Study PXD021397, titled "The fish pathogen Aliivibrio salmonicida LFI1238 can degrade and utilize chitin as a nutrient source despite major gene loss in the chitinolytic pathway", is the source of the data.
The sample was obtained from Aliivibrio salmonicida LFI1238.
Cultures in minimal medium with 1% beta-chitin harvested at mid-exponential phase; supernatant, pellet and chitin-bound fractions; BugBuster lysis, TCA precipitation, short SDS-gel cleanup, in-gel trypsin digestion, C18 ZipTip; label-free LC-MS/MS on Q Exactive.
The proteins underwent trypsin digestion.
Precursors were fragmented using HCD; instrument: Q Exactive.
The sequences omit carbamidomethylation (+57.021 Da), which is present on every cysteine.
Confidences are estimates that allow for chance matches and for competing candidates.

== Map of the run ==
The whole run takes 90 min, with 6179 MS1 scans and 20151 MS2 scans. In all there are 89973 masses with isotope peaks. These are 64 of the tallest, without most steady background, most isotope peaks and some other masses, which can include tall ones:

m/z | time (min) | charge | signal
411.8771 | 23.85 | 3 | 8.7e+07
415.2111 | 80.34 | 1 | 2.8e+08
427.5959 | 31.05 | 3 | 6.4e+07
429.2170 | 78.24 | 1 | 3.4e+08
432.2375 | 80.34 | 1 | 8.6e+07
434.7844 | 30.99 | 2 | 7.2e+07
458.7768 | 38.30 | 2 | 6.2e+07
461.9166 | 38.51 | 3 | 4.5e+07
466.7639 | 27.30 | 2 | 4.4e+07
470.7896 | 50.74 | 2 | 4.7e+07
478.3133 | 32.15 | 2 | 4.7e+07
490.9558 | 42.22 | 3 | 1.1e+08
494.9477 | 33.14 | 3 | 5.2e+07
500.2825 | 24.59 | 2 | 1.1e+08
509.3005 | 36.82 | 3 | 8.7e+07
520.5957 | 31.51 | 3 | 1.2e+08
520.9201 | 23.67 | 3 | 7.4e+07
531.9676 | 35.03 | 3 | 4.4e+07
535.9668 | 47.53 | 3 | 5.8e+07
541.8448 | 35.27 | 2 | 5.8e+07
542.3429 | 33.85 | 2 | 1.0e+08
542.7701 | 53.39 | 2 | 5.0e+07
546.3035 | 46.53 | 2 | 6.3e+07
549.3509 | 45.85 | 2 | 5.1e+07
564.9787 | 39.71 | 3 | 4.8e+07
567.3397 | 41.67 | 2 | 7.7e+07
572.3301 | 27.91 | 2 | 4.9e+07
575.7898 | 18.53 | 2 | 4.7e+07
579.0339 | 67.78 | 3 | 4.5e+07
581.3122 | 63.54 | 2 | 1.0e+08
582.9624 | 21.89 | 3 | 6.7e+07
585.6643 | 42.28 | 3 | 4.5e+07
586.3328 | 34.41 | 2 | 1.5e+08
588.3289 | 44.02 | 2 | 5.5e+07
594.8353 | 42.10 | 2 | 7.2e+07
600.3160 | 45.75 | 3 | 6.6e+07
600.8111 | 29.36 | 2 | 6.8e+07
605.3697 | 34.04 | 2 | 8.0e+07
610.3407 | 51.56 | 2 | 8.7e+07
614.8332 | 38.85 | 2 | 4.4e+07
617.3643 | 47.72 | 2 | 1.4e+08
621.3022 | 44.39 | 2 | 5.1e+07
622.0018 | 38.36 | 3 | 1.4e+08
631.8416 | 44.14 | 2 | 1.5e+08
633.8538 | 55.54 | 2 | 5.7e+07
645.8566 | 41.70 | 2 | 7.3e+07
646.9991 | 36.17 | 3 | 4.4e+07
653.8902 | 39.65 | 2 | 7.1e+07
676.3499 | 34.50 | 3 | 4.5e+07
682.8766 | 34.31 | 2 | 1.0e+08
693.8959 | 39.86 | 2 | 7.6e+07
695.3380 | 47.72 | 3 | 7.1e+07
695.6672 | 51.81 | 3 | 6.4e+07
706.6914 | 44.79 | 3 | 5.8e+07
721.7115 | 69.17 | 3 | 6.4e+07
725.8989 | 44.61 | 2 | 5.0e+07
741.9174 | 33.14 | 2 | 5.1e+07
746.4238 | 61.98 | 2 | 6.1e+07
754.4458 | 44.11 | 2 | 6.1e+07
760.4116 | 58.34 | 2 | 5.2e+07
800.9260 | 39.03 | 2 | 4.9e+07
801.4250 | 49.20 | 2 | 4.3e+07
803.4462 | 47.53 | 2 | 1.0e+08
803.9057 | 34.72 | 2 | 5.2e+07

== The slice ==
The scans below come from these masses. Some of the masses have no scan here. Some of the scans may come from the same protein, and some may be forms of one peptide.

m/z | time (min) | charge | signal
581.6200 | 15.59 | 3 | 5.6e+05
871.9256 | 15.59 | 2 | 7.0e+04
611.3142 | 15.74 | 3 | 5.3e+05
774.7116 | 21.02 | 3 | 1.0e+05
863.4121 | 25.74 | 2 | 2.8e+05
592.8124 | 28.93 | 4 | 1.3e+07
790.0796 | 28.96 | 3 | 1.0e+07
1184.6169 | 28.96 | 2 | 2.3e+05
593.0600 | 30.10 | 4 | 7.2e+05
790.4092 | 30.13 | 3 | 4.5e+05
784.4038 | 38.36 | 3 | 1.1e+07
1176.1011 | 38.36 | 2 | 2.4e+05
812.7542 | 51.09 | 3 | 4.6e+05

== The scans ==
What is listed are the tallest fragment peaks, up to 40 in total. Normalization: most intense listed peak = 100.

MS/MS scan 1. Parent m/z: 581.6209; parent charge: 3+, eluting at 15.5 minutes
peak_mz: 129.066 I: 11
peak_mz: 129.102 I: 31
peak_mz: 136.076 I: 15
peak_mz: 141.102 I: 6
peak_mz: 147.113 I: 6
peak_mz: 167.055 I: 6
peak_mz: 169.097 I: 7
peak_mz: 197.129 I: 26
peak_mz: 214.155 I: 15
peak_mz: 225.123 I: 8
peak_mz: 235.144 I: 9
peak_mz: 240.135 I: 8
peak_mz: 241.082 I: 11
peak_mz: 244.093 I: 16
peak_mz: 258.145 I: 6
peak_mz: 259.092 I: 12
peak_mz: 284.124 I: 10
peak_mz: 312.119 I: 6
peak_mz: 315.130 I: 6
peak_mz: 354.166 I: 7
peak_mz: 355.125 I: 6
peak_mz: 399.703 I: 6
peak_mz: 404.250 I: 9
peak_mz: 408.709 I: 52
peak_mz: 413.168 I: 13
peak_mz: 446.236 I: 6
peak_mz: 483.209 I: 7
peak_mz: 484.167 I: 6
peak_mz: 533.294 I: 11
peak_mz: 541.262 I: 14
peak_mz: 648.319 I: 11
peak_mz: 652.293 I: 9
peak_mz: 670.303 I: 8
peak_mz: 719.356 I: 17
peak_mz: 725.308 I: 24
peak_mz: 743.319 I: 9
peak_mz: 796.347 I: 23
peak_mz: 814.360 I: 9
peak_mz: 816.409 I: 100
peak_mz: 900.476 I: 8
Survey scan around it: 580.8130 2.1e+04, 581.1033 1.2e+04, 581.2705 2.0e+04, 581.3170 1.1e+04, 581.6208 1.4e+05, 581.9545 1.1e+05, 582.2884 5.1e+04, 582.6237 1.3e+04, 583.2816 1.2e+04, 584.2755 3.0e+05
Labelled peaks:
- 129.066: internal AG
- 129.102: y1-H2O
- 141.102: internal PA-CO
- 147.113: y1
- 169.097: internal PA
- 214.155: a2
- 225.123: b2-NH3
- 241.082: internal EE-H2O
- 244.093: internal AGD
- 258.145: y2-H2O
- 259.092: internal EE
- 284.124: internal PAD
- 315.130: internal AGDA
- 354.166: b3-NH3
- 399.703: y7-H2O(2+)
- 404.250: y3
- 408.709: y7(2+)
- 413.168: internal PADE
- 483.209: b4-NH3
- 533.294: y4
- 541.262: internal PADEK
- 648.319: y5
- 670.303: internal PADEKE
- 719.356: y6
- 725.308: b7-H2O
- 743.319: b7
- 796.347: b8-H2O
- 814.360: b8
- 816.409: y7
Putative peptide: QIEEAGDALPADEKEK
Conf.: very high
Next best: nothing close
Source protein: Chaperone protein DnaK (dnaK, B6EKA1)

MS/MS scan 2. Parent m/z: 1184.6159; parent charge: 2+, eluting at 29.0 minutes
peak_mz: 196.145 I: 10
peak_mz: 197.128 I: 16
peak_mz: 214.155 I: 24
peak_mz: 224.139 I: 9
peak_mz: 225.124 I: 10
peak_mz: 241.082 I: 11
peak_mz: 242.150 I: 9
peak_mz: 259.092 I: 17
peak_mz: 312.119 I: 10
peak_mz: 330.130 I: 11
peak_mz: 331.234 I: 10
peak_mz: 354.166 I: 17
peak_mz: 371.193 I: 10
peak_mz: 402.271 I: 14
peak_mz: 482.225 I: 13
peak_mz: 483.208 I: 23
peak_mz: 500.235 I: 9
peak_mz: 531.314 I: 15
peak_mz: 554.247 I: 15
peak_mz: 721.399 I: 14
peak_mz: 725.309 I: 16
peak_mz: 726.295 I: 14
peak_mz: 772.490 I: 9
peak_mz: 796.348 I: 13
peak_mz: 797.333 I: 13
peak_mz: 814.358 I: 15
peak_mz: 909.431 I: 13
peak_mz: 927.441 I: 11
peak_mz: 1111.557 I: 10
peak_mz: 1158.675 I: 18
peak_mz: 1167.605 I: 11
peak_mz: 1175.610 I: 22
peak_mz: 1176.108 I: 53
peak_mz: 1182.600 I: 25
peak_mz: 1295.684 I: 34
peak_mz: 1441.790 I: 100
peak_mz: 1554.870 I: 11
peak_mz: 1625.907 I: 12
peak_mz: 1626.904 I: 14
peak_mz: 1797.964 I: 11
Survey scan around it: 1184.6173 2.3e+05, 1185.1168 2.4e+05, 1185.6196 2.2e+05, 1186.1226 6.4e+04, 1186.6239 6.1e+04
Relative to scan 1, the neutral mass is about 625.38 Da heavier. The peaks in common include scan 1's b8. Shifted by that mass, divided by the ion's charge: scan 1's y1 to 772.490 (y7 here), y4 to 1158.675 (y10 here), y7 to 1441.790 (y13 here), y7(2+) to 721.399 (y13(2+) here).
Labelled peaks:
- 214.155: a2
- 224.139: b2-H2O
- 225.124: b2-NH3
- 241.082: internal EE-H2O
- 242.150: b2
- 259.092: internal EE
- 312.119: internal EEA-H2O
- 330.130: internal EEA
- 331.234: y3
- 354.166: b3-NH3
- 371.193: b3
- 402.271: y4
- 482.225: b4-H2O
- 483.208: b4-NH3
- 500.235: b4
- 531.314: y5
- 554.247: b5-NH3
- 721.399: y13(2+)
- 725.309: b7-H2O
- 726.295: b7-NH3
- 772.490: y7
- 796.348: b8-H2O
- 797.333: b8-NH3
- 814.358: b8
- 909.431: b9-H2O
- 927.441: b9
- 1111.557: b21(2+)
- 1158.675: y10
- 1175.610: precursor-H2O(2+)
- 1176.108: precursor-NH3(2+)
- 1441.790: y13
- 1554.870: y14
- 1625.907: y15
- 1626.904: y15+i
- 1797.964: y17
Putative peptide: QIEEAGDALPADEKEKIEAAIK
Conf.: very high
Next best: nothing close
Source protein: Chaperone protein DnaK (dnaK, B6EKA1)

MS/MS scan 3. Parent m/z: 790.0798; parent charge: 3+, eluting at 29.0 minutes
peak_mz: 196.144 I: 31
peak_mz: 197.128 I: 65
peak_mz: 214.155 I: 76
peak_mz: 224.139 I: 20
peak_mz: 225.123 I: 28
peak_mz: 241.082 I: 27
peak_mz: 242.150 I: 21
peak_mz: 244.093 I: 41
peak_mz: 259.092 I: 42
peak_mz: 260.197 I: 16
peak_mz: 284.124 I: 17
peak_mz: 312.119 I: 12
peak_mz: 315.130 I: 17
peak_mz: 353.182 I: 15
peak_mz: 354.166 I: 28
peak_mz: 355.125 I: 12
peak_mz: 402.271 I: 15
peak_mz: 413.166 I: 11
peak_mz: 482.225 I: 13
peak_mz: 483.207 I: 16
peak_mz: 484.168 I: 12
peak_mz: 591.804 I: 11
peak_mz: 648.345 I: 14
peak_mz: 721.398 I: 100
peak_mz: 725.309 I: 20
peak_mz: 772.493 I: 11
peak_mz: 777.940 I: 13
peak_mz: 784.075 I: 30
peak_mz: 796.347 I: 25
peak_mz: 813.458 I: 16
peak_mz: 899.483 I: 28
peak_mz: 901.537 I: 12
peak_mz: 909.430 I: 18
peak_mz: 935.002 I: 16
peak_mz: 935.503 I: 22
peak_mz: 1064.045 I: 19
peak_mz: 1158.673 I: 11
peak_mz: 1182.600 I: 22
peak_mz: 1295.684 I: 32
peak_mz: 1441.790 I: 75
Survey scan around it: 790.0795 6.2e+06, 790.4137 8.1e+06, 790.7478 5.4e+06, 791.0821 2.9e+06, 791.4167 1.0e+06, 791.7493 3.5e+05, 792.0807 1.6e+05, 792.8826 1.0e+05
The same neutral mass as scan 2, at another charge and at about the same time. Recurring here: that scan's b2, y4, y7, y10, y13 and y13(2+).
Labelled peaks:
- 214.155: a2
- 224.139: b2-H2O
- 225.123: b2-NH3
- 241.082: internal EE-H2O
- 242.150: b2
- 244.093: internal AGD
- 259.092: internal EE
- 260.197: y2
- 284.124: internal PAD
- 315.130: internal AGDA
- 353.182: b3-H2O
- 354.166: b3-NH3
- 402.271: y4
- 413.166: internal PADE
- 482.225: b4-H2O
- 483.207: b4-NH3
- 721.398: y13(2+)
- 725.309: b7-H2O
- 772.493: y7
- 777.940: y14(2+)
- 784.075: precursor-H2O(3+)
- 796.347: b8-H2O
- 813.458: y15(2+)
- 899.483: y17(2+)
- 901.537: y8
- 909.430: b9-H2O
- 935.002: y18(2+)
- 935.503: y18(2+)+i
- 1064.045: y20(2+)
- 1158.673: y10
- 1441.790: y13
Putative peptide: QIEEAGDALPADEKEKIEAAIK
Conf.: very high
Next best: nothing close
Source protein: Chaperone protein DnaK (dnaK, B6EKA1)

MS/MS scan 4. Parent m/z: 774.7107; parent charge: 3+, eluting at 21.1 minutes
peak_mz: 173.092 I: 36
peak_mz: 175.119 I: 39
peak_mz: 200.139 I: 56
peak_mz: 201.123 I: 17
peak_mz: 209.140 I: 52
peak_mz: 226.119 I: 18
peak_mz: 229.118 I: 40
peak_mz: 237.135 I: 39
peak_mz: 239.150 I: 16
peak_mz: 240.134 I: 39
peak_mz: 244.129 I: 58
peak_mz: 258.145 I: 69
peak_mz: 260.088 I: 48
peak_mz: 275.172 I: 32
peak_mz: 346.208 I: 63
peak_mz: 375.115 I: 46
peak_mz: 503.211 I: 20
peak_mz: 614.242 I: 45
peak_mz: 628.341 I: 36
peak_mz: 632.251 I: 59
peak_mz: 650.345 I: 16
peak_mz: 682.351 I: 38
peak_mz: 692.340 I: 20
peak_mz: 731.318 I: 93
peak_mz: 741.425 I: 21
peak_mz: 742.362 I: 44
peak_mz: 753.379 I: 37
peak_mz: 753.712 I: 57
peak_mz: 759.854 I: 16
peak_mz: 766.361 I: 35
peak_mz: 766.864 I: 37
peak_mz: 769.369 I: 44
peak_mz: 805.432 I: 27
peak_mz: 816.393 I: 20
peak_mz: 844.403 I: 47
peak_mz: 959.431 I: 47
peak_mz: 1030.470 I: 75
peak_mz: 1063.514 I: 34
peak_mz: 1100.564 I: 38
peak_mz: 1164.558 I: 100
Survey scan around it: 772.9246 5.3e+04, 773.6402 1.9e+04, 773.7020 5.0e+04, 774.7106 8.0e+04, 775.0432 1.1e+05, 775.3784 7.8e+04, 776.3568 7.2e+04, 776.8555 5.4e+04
Labelled peaks:
- 200.139: internal AK
- 201.123: internal EV-CO
- 229.118: internal EV
- 244.129: internal DK
- 258.145: y2-NH3
- 260.088: b3
- 275.172: y2
- 346.208: y3
- 375.115: b4
- 503.211: b5
- 614.242: b6-H2O
- 628.341: y6-CH4SO
- 632.251: b6
- 650.345: y12-CH4SO(2+)
- 682.351: y12(2+)
- 692.340: y6
- 731.318: b7
- 741.425: y7-CH4SO
- 753.379: precursor-CH4SO(3+)
- 753.712: precursor-CH4SO(3+)+i
- 805.432: y7
- 844.403: b8
- 959.431: b9
- 1030.470: b10
- 1063.514: y9
- 1100.564: y10-CH4SO
- 1164.558: y10
Putative peptide: SGDDKEVIDAKTQ(+0.98)ELM(+15.99)QAAQK
Conf.: very high
Next best: nothing close
Source protein: Chaperone protein DnaK (dnaK, B6EKA1)

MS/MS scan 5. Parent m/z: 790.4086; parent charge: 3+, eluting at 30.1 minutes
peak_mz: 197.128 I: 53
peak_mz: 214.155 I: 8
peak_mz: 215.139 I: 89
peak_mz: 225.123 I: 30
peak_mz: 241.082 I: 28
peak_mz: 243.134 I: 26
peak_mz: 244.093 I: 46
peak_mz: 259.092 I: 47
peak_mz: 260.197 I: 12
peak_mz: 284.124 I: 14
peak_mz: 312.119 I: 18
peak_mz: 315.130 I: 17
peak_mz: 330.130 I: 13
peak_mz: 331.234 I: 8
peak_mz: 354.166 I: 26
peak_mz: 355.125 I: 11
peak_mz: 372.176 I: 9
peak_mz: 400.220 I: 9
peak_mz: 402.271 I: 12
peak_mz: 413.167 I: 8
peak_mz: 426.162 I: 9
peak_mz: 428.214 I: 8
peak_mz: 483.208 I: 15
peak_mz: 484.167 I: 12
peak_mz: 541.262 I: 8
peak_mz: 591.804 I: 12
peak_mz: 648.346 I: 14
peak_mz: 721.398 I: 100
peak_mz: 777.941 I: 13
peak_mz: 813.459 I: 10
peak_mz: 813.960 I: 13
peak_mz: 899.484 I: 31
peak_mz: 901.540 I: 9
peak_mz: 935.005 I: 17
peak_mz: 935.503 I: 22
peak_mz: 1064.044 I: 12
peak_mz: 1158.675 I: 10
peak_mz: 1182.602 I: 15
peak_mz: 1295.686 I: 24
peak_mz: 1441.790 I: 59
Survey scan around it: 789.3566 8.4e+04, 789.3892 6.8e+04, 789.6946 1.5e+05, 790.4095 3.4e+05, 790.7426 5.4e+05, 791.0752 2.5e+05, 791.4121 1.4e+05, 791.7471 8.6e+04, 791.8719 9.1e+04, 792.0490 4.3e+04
Compared with scan 3, this peptide measures about 0.99 Da heavier. Shared peaks include scan 3's y10, y13, y13(2+), y14(2+), y15(2+), y17(2+), y18(2+) and y20(2+). Shifted by that mass: that scan's b2 to 243.134.
Labelled peaks:
- 215.139: a2
- 225.123: b2-H2O
- 241.082: internal EE-H2O
- 243.134: b2
- 244.093: internal AGD
- 259.092: internal EE
- 260.197: y2
- 284.124: internal PAD
- 312.119: internal EEA-H2O
- 315.130: internal AGDA
- 330.130: internal EEA
- 331.234: y3
- 354.166: b3-H2O
- 372.176: b3
- 402.271: y4
- 413.167: internal PADE
- 483.208: b4-H2O
- 541.262: internal PADEK
- 721.398: y13(2+)
- 777.941: y14(2+)
- 813.459: y15(2+)
- 813.960: y15(2+)+i
- 899.484: y17(2+)
- 901.540: y8
- 935.005: y18(2+)
- 935.503: y18(2+)+i
- 1064.044: y20(2+)
- 1158.675: y10
- 1441.790: y13
Putative peptide: Q(+0.98)IEEAGDALPADEKEKIEAAIK
Conf.: very high
Next best: nothing close
Source protein: Chaperone protein DnaK (dnaK, B6EKA1)

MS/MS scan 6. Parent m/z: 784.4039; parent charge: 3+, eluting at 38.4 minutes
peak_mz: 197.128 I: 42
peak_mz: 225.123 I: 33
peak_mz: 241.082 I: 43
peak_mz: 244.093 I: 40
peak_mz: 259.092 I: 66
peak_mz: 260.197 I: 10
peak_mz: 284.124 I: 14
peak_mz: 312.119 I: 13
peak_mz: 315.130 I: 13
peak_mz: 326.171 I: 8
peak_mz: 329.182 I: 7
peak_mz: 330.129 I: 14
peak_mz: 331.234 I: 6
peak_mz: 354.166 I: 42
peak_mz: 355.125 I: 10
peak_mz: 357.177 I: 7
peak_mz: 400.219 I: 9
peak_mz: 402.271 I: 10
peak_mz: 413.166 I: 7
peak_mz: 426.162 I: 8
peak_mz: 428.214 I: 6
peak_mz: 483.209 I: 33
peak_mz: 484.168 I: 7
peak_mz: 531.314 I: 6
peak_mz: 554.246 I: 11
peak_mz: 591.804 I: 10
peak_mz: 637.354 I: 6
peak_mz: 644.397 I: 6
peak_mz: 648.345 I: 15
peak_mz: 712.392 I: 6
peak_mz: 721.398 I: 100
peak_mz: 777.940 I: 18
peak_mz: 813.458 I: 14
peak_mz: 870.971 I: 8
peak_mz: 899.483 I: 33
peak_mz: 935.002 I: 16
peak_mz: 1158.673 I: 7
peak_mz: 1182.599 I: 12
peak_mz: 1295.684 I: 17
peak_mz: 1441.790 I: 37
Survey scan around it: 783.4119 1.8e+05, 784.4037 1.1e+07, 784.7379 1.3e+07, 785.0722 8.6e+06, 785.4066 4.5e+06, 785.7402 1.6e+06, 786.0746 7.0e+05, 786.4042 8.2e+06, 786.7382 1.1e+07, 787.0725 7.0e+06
Relative to scan 2, this peptide measures about 17.03 Da lighter. Recurring here: scan 2's y3, y4, y5, y10, y13 and y13(2+). Shifted by that mass: scan 2's b2 to 225.123, b3 to 354.166, b4 to 483.209.
Labelled peaks:
- 197.128: a2
- 225.123: b2
- 241.082: internal EE-H2O
- 244.093: internal AGD
- 259.092: internal EE
- 260.197: y2
- 284.124: internal PAD
- 312.119: internal EEA-H2O
- 315.130: internal AGDA
- 326.171: a3
- 330.129: internal EEA
- 331.234: y3
- 354.166: b3
- 357.177: internal GDAL
- 402.271: y4
- 413.166: internal PADE
- 483.209: b4
- 531.314: y5
- 554.246: b5
- 637.354: y11(2+)
- 644.397: y6
- 712.392: y13-H2O(2+)
- 721.398: y13(2+)
- 777.940: y14(2+)
- 813.458: y15(2+)
- 870.971: y16(2+)
- 899.483: y17(2+)
- 935.002: y18(2+)
- 1158.673: y10
- 1441.790: y13
Putative peptide: (-17.03)-QIEEAGDALPADEKEKIEAAIK
Conf.: very high
Next best: nothing close
Source protein: Chaperone protein DnaK (dnaK, B6EKA1)

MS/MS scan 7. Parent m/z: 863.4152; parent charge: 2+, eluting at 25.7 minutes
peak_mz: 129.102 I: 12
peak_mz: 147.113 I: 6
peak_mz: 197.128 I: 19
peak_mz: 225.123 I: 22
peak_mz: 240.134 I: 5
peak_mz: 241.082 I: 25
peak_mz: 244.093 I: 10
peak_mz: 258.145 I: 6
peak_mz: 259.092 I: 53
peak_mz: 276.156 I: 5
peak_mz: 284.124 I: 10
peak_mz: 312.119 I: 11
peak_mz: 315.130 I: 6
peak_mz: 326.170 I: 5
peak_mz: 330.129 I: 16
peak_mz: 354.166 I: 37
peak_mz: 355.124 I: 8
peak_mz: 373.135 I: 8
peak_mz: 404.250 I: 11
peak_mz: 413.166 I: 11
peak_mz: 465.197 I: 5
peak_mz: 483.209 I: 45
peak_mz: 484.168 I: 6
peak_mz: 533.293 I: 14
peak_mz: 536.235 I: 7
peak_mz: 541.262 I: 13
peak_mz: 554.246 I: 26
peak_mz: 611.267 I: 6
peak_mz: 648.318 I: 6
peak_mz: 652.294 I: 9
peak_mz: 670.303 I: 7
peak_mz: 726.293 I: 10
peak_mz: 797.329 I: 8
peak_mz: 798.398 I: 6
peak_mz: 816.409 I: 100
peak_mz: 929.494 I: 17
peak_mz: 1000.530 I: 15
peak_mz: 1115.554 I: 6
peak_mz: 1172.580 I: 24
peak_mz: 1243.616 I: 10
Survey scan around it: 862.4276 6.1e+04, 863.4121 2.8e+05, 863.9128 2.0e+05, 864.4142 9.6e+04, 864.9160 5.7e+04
Relative to scan 1, the neutral mass is about 17.03 Da lighter. Recurring here: that scan's y1, y3, y4, y5 and y7. Shifted by that mass: that scan's b7 to 726.293, b8 to 797.329.
Labelled peaks:
- 129.102: y1-H2O
- 147.113: y1
- 197.128: a2
- 225.123: b2
- 241.082: internal EE-H2O
- 244.093: internal AGD
- 258.145: y2-H2O
- 259.092: internal EE
- 276.156: y2
- 284.124: internal PAD
- 312.119: internal EEA-H2O
- 315.130: internal AGDA
- 326.170: a3
- 330.129: internal EEA
- 354.166: b3
- 373.135: internal EAGD
- 404.250: y3
- 413.166: internal PADE
- 465.197: b4-H2O
- 483.209: b4
- 533.293: y4
- 536.235: b5-H2O
- 541.262: internal PADEK
- 554.246: b5
- 611.267: b6
- 648.318: y5
- 670.303: internal PADEKE
- 726.293: b7
- 797.329: b8
- 798.398: y7-H2O
- 816.409: y7
- 929.494: y8
- 1000.530: y9
- 1115.554: y10
- 1172.580: y11
- 1243.616: y12
Putative peptide: (-17.03)-QIEEAGDALPADEKEK
Conf.: very high
Next best: nothing close
Source protein: Chaperone protein DnaK (dnaK, B6EKA1)

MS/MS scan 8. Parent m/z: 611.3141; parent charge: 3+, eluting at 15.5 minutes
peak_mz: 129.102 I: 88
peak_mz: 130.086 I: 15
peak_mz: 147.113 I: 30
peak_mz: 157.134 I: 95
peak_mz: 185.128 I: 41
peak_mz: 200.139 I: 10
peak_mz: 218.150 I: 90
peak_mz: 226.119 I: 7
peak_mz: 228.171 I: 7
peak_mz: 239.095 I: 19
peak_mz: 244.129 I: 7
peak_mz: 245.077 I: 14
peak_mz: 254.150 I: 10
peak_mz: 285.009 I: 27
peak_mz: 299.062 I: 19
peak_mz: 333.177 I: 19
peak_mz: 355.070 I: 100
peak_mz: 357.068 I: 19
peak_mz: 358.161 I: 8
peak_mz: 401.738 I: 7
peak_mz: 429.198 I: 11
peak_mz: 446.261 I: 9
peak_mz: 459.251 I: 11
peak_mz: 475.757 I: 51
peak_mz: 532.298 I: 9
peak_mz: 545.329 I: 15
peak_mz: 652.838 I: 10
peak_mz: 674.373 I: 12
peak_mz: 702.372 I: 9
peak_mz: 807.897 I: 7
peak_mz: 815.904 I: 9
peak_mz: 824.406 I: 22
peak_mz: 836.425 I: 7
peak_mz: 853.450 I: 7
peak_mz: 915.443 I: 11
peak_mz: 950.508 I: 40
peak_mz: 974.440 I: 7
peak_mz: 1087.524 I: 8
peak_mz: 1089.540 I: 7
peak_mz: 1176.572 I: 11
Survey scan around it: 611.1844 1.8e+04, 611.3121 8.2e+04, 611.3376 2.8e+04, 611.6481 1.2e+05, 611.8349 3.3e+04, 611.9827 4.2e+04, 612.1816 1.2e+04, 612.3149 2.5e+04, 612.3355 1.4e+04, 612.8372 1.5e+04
Labelled peaks:
- 129.102: y1-H2O
- 130.086: y1-NH3
- 147.113: y1
- 157.134: a2
- 185.128: b2
- 200.139: y2-H2O
- 218.150: y2
- 228.171: internal VK
- 244.129: internal DK
- 245.077: internal ED
- 333.177: y3
- 358.161: internal LED
- 401.738: y7(2+)
- 429.198: b4
- 446.261: y4
- 459.251: y8(2+)
- 545.329: y5
- 652.838: y12(2+)
- 674.373: y6
- 702.372: y13(2+)
- 807.897: b15(2+)
- 824.406: y15(2+)
- 915.443: b9
- 1089.540: y10
- 1176.572: y11
Putative peptide: ALEDVKSGDDKEVIDAK
Conf.: very high
Next best: nothing close
Source protein: Chaperone protein DnaK (dnaK, B6EKA1)

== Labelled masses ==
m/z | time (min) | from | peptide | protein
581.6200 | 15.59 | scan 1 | QIEEAGDALPADEKEK | dnaK
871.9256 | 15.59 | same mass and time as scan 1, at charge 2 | QIEEAGDALPADEKEK | dnaK
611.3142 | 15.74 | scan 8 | ALEDVKSGDDKEVIDAK | dnaK
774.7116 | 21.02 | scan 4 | SGDDKEVIDAKTQ(+0.98)ELM(+15.99)QAAQK | dnaK
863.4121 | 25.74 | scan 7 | (-17.03)-QIEEAGDALPADEKEK | dnaK
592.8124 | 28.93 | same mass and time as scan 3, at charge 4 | QIEEAGDALPADEKEKIEAAIK | dnaK
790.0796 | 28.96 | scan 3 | QIEEAGDALPADEKEKIEAAIK | dnaK
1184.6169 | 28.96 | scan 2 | QIEEAGDALPADEKEKIEAAIK | dnaK
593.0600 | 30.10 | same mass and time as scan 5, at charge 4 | Q(+0.98)IEEAGDALPADEKEKIEAAIK | dnaK
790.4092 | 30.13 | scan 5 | Q(+0.98)IEEAGDALPADEKEKIEAAIK | dnaK
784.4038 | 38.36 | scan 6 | (-17.03)-QIEEAGDALPADEKEKIEAAIK | dnaK
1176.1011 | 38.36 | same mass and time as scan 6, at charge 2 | (-17.03)-QIEEAGDALPADEKEKIEAAIK | dnaK
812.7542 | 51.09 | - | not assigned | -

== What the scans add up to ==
- Scans 1, 2, 3, 4, 5, 6, 7 and 8: 4 peptides of Chaperone protein DnaK (dnaK, B6EKA1). These scans cover residues 548-596 of its 633 residues.